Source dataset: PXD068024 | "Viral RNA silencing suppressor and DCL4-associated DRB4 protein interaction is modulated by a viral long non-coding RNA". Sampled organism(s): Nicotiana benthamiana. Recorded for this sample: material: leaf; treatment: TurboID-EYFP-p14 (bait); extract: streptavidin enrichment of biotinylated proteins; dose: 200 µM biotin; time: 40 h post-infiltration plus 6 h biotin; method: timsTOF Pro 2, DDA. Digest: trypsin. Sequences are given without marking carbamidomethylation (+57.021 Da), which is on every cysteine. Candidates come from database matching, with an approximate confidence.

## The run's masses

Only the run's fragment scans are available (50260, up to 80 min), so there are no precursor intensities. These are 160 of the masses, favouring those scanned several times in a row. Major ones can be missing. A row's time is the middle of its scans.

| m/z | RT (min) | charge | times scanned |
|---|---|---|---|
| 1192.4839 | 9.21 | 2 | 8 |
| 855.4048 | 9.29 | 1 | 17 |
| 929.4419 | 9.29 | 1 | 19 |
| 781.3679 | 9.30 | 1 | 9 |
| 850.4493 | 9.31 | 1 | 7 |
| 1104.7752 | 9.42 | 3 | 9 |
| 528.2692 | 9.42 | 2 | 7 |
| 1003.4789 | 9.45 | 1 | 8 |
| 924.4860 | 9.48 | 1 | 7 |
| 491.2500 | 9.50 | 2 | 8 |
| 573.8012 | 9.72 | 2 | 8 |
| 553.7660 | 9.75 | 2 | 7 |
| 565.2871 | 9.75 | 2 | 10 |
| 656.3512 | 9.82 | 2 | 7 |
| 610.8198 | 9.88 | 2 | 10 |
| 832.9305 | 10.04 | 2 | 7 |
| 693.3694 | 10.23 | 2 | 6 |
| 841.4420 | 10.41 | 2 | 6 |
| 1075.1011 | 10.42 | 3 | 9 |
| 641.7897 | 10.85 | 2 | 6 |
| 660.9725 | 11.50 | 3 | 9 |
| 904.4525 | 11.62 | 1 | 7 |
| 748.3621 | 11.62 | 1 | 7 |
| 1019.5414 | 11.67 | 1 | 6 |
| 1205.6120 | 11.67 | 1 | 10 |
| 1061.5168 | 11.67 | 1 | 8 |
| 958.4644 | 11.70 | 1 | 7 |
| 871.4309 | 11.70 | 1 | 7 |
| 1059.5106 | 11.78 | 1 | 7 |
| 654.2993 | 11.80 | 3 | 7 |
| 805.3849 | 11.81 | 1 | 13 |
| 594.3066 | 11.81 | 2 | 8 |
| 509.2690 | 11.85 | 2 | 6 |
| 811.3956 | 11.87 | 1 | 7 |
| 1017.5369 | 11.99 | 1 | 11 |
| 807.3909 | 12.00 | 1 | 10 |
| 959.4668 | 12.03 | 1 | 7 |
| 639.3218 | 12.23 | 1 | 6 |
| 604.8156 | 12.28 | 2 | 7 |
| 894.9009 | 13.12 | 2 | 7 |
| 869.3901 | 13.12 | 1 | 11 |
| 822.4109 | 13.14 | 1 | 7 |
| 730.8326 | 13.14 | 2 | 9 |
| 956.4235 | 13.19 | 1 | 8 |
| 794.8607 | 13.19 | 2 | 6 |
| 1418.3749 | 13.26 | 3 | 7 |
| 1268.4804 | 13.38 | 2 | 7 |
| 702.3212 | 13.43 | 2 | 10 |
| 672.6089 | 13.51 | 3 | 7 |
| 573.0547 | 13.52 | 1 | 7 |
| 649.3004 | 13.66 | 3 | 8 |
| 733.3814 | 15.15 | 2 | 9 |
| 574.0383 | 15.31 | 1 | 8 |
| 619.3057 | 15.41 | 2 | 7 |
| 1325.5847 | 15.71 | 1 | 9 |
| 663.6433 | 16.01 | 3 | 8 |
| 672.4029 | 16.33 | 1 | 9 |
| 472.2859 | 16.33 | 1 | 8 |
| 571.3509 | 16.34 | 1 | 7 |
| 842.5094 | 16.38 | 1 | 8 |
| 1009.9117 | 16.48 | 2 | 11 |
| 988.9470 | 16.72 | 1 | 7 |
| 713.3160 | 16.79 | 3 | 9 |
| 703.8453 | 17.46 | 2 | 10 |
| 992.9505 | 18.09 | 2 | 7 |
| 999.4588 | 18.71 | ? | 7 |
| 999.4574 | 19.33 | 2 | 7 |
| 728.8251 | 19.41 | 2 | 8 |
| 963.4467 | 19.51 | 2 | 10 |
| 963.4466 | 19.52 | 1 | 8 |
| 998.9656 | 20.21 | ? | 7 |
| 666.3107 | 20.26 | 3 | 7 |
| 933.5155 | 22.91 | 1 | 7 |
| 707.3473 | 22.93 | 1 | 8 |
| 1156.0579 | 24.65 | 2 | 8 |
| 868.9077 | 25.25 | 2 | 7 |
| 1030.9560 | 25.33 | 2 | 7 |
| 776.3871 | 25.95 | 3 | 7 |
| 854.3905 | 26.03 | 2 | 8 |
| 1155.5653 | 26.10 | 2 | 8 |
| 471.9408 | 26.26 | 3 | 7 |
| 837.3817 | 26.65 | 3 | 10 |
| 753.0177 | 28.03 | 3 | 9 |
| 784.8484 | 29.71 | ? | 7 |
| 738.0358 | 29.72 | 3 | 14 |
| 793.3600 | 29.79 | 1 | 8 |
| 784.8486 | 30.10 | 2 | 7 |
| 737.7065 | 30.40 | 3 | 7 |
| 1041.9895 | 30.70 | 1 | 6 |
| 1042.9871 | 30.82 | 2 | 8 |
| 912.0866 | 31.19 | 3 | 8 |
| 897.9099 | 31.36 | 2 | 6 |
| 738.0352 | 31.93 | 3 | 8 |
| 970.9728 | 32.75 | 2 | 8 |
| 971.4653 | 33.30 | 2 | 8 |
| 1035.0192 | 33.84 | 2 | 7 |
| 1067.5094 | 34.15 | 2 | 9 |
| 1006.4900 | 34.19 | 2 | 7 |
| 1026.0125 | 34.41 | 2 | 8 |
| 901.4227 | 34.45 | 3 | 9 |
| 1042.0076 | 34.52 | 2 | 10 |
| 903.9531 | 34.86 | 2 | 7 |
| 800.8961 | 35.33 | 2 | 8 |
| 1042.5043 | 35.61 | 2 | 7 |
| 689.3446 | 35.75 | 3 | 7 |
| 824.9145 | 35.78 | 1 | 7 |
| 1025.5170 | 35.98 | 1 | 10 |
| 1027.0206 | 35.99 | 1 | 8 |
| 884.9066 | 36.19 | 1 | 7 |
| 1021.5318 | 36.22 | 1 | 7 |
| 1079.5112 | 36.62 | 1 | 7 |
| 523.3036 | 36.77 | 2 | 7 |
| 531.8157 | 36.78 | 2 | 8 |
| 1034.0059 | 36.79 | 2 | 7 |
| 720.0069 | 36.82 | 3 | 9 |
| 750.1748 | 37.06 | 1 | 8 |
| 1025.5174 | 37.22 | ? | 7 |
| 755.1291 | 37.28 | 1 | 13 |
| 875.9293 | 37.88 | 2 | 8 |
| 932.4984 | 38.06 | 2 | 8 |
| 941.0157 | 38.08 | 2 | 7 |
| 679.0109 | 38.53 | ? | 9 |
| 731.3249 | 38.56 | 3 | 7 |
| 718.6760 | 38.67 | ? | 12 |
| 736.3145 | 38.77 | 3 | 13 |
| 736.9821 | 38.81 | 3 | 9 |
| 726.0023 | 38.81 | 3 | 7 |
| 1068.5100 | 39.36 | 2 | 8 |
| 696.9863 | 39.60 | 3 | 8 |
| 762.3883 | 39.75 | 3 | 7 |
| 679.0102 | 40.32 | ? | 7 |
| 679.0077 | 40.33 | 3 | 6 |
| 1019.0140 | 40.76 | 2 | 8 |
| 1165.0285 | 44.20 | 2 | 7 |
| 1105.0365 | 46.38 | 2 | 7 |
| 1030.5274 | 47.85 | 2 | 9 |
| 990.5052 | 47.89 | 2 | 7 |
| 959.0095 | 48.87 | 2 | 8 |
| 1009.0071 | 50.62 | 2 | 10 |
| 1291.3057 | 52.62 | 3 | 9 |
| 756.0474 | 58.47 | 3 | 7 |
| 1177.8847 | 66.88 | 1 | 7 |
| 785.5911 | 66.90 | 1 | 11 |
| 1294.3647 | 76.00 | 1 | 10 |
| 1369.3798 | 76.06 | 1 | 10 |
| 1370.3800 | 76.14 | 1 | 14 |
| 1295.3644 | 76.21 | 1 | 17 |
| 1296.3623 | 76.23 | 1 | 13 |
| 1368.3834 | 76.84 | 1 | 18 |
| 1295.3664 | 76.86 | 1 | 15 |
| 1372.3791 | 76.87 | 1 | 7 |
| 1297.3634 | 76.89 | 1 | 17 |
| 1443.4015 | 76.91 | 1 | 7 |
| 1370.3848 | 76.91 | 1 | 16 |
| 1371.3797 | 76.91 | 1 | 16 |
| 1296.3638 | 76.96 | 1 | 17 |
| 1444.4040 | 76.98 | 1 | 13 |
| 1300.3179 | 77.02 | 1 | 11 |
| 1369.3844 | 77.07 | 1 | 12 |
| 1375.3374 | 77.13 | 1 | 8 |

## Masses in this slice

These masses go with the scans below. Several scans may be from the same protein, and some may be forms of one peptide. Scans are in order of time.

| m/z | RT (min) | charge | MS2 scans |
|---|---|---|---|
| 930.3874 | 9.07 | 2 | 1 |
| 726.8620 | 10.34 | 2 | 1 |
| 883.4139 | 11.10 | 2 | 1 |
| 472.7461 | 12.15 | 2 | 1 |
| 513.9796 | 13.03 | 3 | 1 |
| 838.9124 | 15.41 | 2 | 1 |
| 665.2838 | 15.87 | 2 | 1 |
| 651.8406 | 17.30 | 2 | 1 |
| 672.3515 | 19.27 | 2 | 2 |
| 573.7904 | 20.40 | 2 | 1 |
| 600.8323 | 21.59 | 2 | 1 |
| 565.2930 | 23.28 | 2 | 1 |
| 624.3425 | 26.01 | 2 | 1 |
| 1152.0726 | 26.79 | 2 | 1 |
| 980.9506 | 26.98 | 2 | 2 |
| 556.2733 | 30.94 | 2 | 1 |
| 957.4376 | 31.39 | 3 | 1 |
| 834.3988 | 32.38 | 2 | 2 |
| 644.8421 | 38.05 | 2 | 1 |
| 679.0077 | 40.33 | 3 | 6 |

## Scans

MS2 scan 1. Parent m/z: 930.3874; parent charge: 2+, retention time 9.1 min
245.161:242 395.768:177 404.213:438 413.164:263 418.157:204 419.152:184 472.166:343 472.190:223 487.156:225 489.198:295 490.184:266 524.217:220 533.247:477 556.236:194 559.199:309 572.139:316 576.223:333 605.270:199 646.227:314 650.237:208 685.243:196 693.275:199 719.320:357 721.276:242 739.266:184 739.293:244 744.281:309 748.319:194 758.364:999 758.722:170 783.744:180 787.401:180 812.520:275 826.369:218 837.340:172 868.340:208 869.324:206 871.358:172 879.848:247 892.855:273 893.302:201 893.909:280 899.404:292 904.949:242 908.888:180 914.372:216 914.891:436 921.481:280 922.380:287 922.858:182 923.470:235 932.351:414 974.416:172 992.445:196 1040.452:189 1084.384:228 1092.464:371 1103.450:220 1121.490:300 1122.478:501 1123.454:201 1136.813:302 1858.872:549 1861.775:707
Sequence: TSDNASYESM[+15.9949]PQEAEGK, 0.99
Source protein: AvrPto-interacting protein 1 (API1, A0A1P8SF08, Nicotiana benthamiana)
Peak annotations: {"758.36": "y_7", "533.25": "y_5", "404.21": "y_4", "472.17": "b_5-NH3", "576.22": "b_6", "559.20": "b_6-NH3", "1121.49": "y_10", "489.20": "b_5", "879.85": "y_16++", "739.29": "b_7", "721.28": "b_7-H2O", "1084.38": "b_10-H2O", "1103.45": "y_10-H2O", "868.34": "b_8", "418.16": "b_4", "992.45": "y_9", "871.36": "y_16-NH3++", "974.42": "y_9-H2O"}

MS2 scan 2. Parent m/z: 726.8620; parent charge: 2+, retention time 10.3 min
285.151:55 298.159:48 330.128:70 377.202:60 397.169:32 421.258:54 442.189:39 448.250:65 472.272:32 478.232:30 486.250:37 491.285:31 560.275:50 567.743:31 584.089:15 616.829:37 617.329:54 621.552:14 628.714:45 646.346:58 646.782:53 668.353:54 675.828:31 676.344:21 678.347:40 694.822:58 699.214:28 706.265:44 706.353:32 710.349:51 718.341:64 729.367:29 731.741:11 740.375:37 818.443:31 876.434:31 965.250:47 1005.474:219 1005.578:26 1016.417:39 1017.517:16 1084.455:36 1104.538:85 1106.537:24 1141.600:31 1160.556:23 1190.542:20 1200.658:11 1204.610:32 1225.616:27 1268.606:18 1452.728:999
Sequence: YGKVEEAGELTEK, 0.99
Source protein: Uncharacterized protein LOC104236674 (LOC104236674, A0A1U7XA29, Nicotiana sylvestris)
Peak annotations: {"1452.73": "precursor", "1005.47": "y_9", "1104.54": "y_10", "330.13": "internal-EEA", "448.25": "b_4", "718.34": "precursor-NH3++", "377.20": "y_3", "617.33": "y_11++ 13C", "560.28": "b_5-NH3", "678.35": "a_6", "616.83": "y_11++", "706.35": "b_6", "472.27": "y_4-H2O", "876.43": "y_8", "729.37": "y_7-H2O", "1160.56": "b_11-NH3", "676.34": "y_6"}

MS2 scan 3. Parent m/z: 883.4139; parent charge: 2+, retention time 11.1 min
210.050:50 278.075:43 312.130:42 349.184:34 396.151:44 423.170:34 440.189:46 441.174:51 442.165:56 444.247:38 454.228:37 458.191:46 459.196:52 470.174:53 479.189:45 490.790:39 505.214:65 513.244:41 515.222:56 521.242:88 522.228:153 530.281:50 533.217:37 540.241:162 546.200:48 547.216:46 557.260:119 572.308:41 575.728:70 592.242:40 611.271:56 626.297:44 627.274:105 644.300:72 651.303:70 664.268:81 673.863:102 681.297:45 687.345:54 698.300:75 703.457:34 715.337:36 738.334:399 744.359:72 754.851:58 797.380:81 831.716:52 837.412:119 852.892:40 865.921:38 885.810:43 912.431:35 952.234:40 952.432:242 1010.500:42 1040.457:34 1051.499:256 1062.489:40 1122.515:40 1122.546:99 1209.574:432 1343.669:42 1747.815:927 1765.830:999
Sequence: QNNTVSAVDVSTNSSSR, 0.99
Source protein: AvrPto-interacting protein 1 (API1, A0A1P8SF08, Nicotiana benthamiana)
Peak annotations: {"1765.83": "precursor", "1209.57": "y_12", "738.33": "y_7", "1051.50": "y_10", "952.43": "y_9", "540.24": "b_5-NH3", "557.26": "b_5", "837.41": "y_8", "627.27": "b_6-NH3", "1122.55": "y_11", "797.38": "b_8-NH3", "698.30": "b_7-NH3", "644.30": "b_6", "651.30": "y_6", "687.35": "a_7", "441.17": "b_4-NH3", "440.19": "b_4-H2O", "458.19": "b_4", "626.30": "b_6-H2O", "1010.50": "b_10-H2O", "715.34": "b_7", "349.18": "y_3"}

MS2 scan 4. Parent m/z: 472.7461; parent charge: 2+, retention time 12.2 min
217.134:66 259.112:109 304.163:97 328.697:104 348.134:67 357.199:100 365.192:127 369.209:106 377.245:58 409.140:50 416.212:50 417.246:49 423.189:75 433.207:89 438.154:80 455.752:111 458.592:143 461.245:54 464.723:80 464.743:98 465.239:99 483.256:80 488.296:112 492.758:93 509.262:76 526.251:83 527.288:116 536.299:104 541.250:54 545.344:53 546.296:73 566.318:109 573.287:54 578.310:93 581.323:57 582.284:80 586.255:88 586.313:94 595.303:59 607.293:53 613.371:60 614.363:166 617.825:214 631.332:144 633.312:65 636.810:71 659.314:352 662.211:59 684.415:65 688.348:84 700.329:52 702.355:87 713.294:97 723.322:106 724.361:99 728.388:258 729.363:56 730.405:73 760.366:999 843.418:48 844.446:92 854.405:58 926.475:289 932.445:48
Sequence: VDDPVIER with an M+2 precursor, 0.75
Source protein: AvrPto-interacting protein 1 (API1, A0A1P8SF08, Nicotiana benthamiana), if the peptide is right
Peak annotations: {"728.39": "y_6", "304.16": "y_2", "526.25": "b_5", "613.37": "y_5", "417.25": "y_3", "843.42": "y_7"}

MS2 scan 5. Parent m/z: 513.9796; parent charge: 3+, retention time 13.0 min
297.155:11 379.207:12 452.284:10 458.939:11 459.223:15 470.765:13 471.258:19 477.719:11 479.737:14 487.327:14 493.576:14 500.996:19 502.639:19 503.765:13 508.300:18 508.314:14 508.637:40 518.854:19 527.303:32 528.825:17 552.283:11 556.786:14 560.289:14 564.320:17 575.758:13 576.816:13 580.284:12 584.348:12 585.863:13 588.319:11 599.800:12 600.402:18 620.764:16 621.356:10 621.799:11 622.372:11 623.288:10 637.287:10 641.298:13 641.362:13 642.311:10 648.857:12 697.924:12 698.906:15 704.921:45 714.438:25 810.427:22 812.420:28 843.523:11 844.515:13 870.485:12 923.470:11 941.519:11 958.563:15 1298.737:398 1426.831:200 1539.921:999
Sequence: LKGANVNDKIILNK, 0.99
Source protein: 50S ribosomal protein L21, chloroplastic (LOC104234248, A0A1U7X1R7, Nicotiana sylvestris)
Peak annotations: {"1539.92": "precursor", "1298.74": "y_12", "1426.83": "y_13", "704.92": "y_13-H2O++", "527.30": "b_10++", "812.42": "b_8", "508.30": "precursor-NH3+++", "600.40": "y_5", "528.83": "y_9++", "487.33": "y_4", "470.77": "b_9++", "641.36": "y_12-NH3++", "843.52": "y_7", "621.36": "y_11++"}

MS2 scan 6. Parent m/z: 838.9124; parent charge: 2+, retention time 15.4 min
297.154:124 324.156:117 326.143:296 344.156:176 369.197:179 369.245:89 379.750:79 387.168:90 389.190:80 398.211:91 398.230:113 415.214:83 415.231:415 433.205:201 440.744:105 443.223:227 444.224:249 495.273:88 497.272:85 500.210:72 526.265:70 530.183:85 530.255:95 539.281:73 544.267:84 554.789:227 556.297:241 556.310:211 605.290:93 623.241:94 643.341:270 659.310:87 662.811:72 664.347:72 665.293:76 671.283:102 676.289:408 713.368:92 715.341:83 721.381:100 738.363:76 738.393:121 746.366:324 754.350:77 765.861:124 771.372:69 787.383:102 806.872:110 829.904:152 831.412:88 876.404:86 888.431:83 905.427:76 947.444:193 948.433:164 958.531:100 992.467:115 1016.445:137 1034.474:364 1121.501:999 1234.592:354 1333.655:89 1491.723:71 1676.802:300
Sequence: NATGVISSASLNEGNDK, 0.99
Source protein: AvrPto-interacting protein 1 (API1, A0A1P8SF08, Nicotiana benthamiana)
Peak annotations: {"1121.50": "y_11", "415.23": "a_5", "676.29": "y_6", "1034.47": "y_10", "1234.59": "y_12", "746.37": "y_15++", "1676.80": "precursor", "326.14": "b_4-H2O", "643.34": "b_7", "443.22": "b_5", "556.31": "b_6", "433.21": "y_4", "947.44": "y_9", "344.16": "b_4", "829.90": "precursor-H2O++", "1333.66": "y_13", "876.40": "y_8", "888.43": "b_10", "539.28": "b_6-NH3", "1491.72": "y_15", "771.37": "y_7-H2O"}

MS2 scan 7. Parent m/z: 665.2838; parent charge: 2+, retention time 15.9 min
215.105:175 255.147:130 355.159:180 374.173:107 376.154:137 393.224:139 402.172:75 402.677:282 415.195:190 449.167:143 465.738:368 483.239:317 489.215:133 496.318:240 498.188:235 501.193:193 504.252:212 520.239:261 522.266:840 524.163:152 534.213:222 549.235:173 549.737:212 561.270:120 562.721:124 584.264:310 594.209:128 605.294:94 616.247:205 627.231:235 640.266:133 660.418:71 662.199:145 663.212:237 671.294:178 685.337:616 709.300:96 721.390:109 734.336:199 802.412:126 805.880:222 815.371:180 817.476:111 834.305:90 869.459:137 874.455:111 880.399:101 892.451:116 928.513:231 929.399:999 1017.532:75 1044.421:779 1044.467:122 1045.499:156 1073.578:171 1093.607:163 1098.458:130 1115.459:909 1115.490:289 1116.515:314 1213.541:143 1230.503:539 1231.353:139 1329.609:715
Sequence: VDADDEYEFAR, 0.99
Source protein: Thioredoxin-like protein CITRX1, chloroplastic (CITRX1, Q6JE38, Nicotiana benthamiana)
Peak annotations: {"929.40": "y_7", "1115.46": "y_9", "522.27": "y_4", "1044.42": "y_8", "685.34": "y_5", "1230.50": "y_10", "498.19": "b_5-H2O", "627.23": "b_6-H2O", "504.25": "y_4-H2O", "549.74": "y_9-H2O++ 13C", "215.11": "b_2", "549.24": "y_9-H2O++", "393.22": "y_3", "1098.46": "y_9-NH3"}

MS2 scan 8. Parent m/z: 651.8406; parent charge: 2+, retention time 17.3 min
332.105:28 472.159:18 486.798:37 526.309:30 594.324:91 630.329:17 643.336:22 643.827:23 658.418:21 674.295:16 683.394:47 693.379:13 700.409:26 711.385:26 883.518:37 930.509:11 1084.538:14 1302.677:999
Sequence: DTDASIANALRR, 0.90
Source protein: DNA-directed RNA polymerases II, IV and V subunit 3 (LOC107832026, A0A1S4DQA5, Nicotiana tabacum)
Peak annotations: {"1302.68": "precursor", "594.32": "y_11++", "683.39": "y_6-NH3", "883.52": "y_8-NH3", "332.11": "b_3", "700.41": "y_6", "643.34": "precursor-NH3++", "472.16": "b_5-H2O", "674.30": "b_7"}

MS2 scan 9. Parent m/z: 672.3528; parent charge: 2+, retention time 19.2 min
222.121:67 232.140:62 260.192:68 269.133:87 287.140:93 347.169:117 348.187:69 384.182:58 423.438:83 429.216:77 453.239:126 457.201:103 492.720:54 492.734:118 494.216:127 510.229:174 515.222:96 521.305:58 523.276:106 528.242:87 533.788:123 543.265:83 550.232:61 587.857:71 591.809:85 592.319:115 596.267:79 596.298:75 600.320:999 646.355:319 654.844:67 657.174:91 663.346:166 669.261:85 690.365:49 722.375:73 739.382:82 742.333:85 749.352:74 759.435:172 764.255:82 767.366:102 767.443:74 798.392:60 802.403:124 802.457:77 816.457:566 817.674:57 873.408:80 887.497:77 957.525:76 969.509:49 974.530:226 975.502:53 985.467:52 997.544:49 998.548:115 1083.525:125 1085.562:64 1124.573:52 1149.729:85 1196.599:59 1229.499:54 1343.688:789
Sequence: unidentified

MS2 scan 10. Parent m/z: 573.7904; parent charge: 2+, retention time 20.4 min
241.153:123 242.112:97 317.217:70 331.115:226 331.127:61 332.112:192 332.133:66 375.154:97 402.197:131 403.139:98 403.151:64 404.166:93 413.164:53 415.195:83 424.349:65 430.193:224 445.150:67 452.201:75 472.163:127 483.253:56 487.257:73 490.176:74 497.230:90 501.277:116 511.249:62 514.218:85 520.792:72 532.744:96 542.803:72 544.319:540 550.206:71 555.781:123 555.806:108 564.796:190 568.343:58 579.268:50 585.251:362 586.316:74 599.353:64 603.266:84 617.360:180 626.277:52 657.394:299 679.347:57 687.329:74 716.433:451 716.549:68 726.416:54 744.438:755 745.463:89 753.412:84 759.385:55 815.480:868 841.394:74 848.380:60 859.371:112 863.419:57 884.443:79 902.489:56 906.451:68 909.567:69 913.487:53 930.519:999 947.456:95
Sequence: DTDASIANALR, 0.99
Source protein: DNA-directed RNA polymerases II, IV and V subunit 3 (LOC107832026, A0A1S4DQA5, Nicotiana tabacum)
Peak annotations: {"815.48": "y_8", "744.44": "y_7", "544.32": "y_5", "585.25": "b_6-H2O", "657.39": "y_6", "332.11": "b_3", "564.80": "precursor-H2O++", "472.16": "b_5-H2O", "859.37": "b_9", "375.15": "a_4", "603.27": "b_6", "490.18": "b_5", "403.15": "b_4", "726.42": "y_7-H2O", "913.49": "y_9-NH3"}

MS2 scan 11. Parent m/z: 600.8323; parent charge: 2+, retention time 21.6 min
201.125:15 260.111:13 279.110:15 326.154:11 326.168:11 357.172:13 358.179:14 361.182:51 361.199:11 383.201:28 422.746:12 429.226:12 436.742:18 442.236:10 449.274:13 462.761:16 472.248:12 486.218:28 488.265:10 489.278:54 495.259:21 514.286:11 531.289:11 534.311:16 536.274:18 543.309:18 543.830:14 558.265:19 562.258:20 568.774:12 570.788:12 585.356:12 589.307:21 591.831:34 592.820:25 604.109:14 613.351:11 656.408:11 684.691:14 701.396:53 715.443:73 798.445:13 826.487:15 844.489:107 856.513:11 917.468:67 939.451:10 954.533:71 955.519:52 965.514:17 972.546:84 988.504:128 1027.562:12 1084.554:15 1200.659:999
Sequence: DIQELIKGER, 0.99
Source protein: Thioredoxin-like protein CITRX1, chloroplastic (CITRX1, Q6JE38, Nicotiana benthamiana) (or a close relative)
Peak annotations: {"1200.66": "precursor", "844.49": "y_7", "972.55": "y_8", "715.44": "y_6", "954.53": "y_8-H2O", "489.28": "y_4", "955.52": "y_8-NH3", "361.18": "y_3", "591.83": "precursor-H2O++", "486.22": "b_4", "534.31": "y_9-H2O++", "201.13": "a_2", "357.17": "b_3", "472.25": "y_4-NH3", "422.75": "y_7++"}

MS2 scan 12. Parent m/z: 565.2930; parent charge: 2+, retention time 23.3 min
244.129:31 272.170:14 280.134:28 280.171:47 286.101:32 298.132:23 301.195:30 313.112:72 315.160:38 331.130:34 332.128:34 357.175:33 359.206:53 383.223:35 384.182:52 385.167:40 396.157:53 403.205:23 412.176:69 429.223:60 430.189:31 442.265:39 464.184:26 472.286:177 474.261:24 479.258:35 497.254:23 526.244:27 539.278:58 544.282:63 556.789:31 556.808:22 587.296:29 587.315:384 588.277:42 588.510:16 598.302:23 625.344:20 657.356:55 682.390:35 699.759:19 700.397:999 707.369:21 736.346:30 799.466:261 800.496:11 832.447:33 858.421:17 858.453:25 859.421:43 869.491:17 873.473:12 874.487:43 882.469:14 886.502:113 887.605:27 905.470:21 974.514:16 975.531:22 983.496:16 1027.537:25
Sequence: GGESVLDLSPR, 0.99
Source protein: Malic enzyme (LOC104228983, A0A1U7WMN8, Nicotiana sylvestris)
Peak annotations: {"700.40": "y_6", "587.32": "y_5", "799.47": "y_7", "472.29": "y_4", "886.50": "y_8", "313.11": "b_4-H2O", "412.18": "b_5-H2O", "359.21": "y_3", "682.39": "y_6-H2O", "331.13": "b_4", "430.19": "b_5", "556.79": "precursor-NH3++", "858.42": "b_9", "272.17": "y_2"}

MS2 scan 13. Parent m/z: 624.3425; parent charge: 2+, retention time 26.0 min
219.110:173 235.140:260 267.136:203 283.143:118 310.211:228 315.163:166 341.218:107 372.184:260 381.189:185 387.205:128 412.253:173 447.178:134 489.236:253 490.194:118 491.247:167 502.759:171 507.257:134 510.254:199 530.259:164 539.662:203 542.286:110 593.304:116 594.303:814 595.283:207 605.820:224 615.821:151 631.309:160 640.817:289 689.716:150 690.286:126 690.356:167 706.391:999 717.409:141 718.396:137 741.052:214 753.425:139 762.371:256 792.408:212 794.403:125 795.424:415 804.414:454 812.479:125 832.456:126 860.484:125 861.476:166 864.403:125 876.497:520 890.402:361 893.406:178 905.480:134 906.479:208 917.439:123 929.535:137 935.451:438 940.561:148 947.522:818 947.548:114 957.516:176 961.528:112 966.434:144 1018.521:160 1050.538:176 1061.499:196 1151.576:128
Sequence: NSVAGILSPAYR, 0.55
Source protein: Exocyst subunit Exo70 family protein (LOC104232236, A0A1U7WYJ1, Nicotiana sylvestris), if the peptide is right
Peak annotations: {"706.39": "y_6", "947.52": "y_9", "876.50": "y_8", "372.18": "b_4", "489.24": "y_4-NH3", "315.16": "internal-SVAG", "615.82": "precursor-NH3++", "929.54": "y_9-H2O", "283.14": "b_3-H2O", "593.30": "y_5", "542.29": "b_6", "341.22": "internal-VAGI"}

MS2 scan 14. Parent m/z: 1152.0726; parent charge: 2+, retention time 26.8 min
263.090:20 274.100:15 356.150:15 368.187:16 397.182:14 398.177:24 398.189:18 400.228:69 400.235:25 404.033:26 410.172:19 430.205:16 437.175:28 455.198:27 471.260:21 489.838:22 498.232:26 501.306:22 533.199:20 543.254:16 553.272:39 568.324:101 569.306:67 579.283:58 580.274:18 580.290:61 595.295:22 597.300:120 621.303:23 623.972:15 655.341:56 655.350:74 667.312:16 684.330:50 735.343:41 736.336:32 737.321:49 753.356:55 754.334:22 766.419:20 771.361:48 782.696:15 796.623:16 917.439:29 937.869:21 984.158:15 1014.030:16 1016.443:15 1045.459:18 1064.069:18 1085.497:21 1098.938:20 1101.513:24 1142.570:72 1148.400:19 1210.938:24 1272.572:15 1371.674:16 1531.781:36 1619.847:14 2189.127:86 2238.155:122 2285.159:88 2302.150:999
Sequence: no reliable match

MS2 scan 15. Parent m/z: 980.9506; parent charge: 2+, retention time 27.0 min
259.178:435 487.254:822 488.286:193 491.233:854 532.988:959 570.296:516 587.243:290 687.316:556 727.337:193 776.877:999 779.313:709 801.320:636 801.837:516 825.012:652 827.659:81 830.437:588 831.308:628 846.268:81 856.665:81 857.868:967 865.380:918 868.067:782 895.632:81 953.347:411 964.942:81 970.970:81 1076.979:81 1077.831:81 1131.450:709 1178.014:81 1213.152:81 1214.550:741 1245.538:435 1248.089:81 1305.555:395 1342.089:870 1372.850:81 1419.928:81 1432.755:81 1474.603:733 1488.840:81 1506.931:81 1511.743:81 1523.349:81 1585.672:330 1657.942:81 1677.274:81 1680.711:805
Sequence: no reliable match

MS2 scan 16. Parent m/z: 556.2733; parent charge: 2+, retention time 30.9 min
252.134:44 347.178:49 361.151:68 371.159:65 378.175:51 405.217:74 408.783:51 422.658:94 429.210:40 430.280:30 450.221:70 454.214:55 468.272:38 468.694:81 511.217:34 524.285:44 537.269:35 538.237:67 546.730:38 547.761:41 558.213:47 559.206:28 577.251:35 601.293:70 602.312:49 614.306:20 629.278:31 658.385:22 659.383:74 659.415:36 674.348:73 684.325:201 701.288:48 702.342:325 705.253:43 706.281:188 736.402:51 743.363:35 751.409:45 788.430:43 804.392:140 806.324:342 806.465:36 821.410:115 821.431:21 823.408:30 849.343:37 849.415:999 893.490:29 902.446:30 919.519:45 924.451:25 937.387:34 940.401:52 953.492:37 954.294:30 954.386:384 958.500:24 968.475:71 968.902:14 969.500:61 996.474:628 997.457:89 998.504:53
Sequence: RISEDTFFP, 0.55
Source protein: Probable ADP-ribosylation factor GTPase-activating protein AGD11 (LOC104249050, A0A1U7YHY5, Nicotiana sylvestris), if the peptide is right
Peak annotations: {"849.42": "b_7", "996.47": "b_8", "702.34": "b_6", "684.33": "b_6-H2O", "821.41": "a_7", "674.35": "a_6", "601.29": "b_5", "547.76": "precursor-NH3++", "511.22": "internal-DTFF"}

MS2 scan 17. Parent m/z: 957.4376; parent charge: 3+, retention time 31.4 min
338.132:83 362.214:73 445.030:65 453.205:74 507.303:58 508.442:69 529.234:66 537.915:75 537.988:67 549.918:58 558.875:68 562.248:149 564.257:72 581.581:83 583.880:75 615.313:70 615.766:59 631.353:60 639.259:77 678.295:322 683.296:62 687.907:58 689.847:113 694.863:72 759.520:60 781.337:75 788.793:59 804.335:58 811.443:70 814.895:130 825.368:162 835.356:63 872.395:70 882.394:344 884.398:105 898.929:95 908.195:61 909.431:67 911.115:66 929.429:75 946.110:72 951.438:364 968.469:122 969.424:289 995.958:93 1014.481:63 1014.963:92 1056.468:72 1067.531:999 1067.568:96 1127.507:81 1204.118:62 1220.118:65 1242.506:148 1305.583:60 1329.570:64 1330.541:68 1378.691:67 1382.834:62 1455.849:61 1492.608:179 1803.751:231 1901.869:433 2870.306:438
Sequence: DLLSSDHTVVPVDYSDASSGFDNSTNK, 0.99
Source protein: DNA-directed RNA polymerases II, IV and V subunit 3 (LOC107832026, A0A1S4DQA5, Nicotiana tabacum)
Peak annotations: {"1067.53": "b_10", "2870.31": "precursor", "1901.87": "b_18", "951.44": "b_18++", "882.39": "y_8", "678.30": "y_6", "969.42": "y_9", "1803.75": "y_17", "1492.61": "y_14", "825.37": "y_7", "562.25": "internal-PVDYS", "1242.51": "y_12", "814.90": "b_15++", "968.47": "b_9", "689.85": "b_13++", "898.93": "b_17-H2O++", "1127.51": "y_11", "453.21": "internal-DHTV", "564.26": "y_11++", "1056.47": "y_10", "872.40": "b_16++", "1378.69": "b_13", "1329.57": "y_13", "1014.48": "b_20-H2O++", "1305.58": "b_25++", "804.34": "y_15++"}

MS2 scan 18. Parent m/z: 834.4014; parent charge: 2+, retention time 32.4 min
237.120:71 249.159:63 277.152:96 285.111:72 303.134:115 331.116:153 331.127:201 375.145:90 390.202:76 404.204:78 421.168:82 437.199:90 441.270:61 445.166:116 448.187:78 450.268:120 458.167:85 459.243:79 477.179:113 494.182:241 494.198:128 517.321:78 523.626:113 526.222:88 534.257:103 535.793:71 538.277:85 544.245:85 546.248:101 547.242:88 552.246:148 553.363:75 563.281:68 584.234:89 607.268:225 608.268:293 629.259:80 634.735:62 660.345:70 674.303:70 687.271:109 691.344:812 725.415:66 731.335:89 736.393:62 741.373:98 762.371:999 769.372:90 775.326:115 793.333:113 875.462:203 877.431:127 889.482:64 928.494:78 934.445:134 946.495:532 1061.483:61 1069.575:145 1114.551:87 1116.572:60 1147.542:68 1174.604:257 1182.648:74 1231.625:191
Sequence: DGGTYIDAIAPGGFADK, 0.90
Source protein: Uncharacterized protein LOC104236674 (LOC104236674, A0A1U7XA29, Nicotiana sylvestris)
Peak annotations: {"762.37": "y_8", "691.34": "y_7", "946.50": "y_10", "1174.60": "y_12", "494.18": "b_5", "607.27": "b_6", "875.46": "y_9", "331.13": "b_4", "775.33": "b_8-H2O", "793.33": "b_8", "277.15": "internal-YI", "928.49": "y_10-H2O", "660.35": "y_13-H2O++", "674.30": "y_7-NH3", "249.16": "internal-YI-CO"}

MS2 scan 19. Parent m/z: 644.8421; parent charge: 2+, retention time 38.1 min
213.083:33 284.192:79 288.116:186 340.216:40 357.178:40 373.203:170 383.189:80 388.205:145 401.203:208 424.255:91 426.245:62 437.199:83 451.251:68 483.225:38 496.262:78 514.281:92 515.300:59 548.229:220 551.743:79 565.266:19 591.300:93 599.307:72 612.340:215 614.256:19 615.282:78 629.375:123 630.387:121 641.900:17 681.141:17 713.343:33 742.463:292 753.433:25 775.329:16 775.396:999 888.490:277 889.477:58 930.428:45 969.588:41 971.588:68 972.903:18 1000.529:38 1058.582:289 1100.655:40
Sequence: TEGLIPIQMMR, 0.99
Source protein: Thioredoxin-like protein CITRX1, chloroplastic (CITRX1, Q6JE38, Nicotiana benthamiana) (or a close relative)
Peak annotations: {"775.40": "y_6", "1058.58": "y_9", "888.49": "y_7", "548.23": "y_4-NH3", "401.20": "b_4", "288.12": "b_3", "388.21": "y_6++", "514.28": "b_5", "437.20": "y_3", "383.19": "b_4-H2O", "213.08": "b_2-H2O", "565.27": "y_4"}

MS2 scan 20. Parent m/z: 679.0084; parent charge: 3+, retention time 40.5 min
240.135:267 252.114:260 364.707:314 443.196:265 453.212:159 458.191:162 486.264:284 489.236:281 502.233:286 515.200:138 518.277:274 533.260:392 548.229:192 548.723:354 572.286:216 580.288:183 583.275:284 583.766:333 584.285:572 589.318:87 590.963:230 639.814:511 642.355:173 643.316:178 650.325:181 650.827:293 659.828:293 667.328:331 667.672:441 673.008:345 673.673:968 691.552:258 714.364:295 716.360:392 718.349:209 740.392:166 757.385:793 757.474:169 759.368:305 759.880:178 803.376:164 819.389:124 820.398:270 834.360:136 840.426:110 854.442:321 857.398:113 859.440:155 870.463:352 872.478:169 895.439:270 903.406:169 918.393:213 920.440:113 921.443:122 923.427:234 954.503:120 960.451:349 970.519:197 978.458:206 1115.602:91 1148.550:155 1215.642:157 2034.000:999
Sequence: unknown

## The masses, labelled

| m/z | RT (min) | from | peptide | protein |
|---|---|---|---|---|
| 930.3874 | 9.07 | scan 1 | TSDNASYESM[+15.9949]PQEAEGK | API1 |
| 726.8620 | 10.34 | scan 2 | YGKVEEAGELTEK | Uncharacterized protein LOC104236674 (A0A1U7XA29) |
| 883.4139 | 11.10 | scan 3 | QNNTVSAVDVSTNSSSR | API1 |
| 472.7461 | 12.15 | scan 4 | VDDPVIER with an M+2 precursor (uncertain) | API1, if the peptide is right |
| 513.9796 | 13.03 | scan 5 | LKGANVNDKIILNK | 50S ribosomal protein L21, chloroplastic (A0A1U7X1R7) |
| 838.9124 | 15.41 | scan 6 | NATGVISSASLNEGNDK | API1 |
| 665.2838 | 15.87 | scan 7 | VDADDEYEFAR | CITRX1 |
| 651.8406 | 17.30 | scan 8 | DTDASIANALRR | DNA-directed RNA polymerases II, IV and V subunit 3 (A0A1S4DQA5) |
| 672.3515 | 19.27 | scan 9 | not assigned | - |
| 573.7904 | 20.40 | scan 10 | DTDASIANALR | DNA-directed RNA polymerases II, IV and V subunit 3 (A0A1S4DQA5) |
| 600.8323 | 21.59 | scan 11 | DIQELIKGER | CITRX1 (or a close relative) |
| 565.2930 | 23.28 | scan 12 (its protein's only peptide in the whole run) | GGESVLDLSPR | Malic enzyme (A0A1U7WMN8) (rests on one peptide) |
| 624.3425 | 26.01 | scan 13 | NSVAGILSPAYR (uncertain) | Exocyst subunit Exo70 family protein (A0A1U7WYJ1), if the peptide is right |
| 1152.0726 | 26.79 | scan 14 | not assigned | - |
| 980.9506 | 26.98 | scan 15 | not assigned | - |
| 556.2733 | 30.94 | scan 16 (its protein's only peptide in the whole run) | RISEDTFFP (uncertain) | Probable ADP-ribosylation factor GTPase-activating protein AGD11 (A0A1U7YHY5), if the peptide is right (rests on one peptide) |
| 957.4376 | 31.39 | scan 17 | DLLSSDHTVVPVDYSDASSGFDNSTNK | DNA-directed RNA polymerases II, IV and V subunit 3 (A0A1S4DQA5) |
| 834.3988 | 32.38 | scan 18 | DGGTYIDAIAPGGFADK | Uncharacterized protein LOC104236674 (A0A1U7XA29) |
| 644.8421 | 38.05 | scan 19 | TEGLIPIQMMR | CITRX1 (or a close relative) |
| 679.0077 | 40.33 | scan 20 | not assigned | - |

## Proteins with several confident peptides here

- Scans 1, 3 and 6: 3 peptides of AvrPto-interacting protein 1 (API1, A0A1P8SF08, Nicotiana benthamiana). These scans cover residues 264-280, 669-685 and 689-705 of its 935 residues. Scan 4 may belong here too.
- Scans 2 and 18: 2 peptides of Uncharacterized protein LOC104236674 (LOC104236674, A0A1U7XA29, Nicotiana sylvestris). These scans cover residues 90-106 and 155-167 of its 319 residues.
- Scans 7, 11 and 19: 3 peptides of Thioredoxin-like protein CITRX1, chloroplastic (CITRX1, Q6JE38, Nicotiana benthamiana). These scans cover residues 82-91, 130-140 and 164-174 of its 181 residues. 2 of the peptides could also come from a close relative.
- Scans 8, 10 and 17: 3 peptides of DNA-directed RNA polymerases II, IV and V subunit 3 (LOC107832026, A0A1S4DQA5, Nicotiana tabacum). These scans cover residues 28-39 and 124-150 of its 318 residues.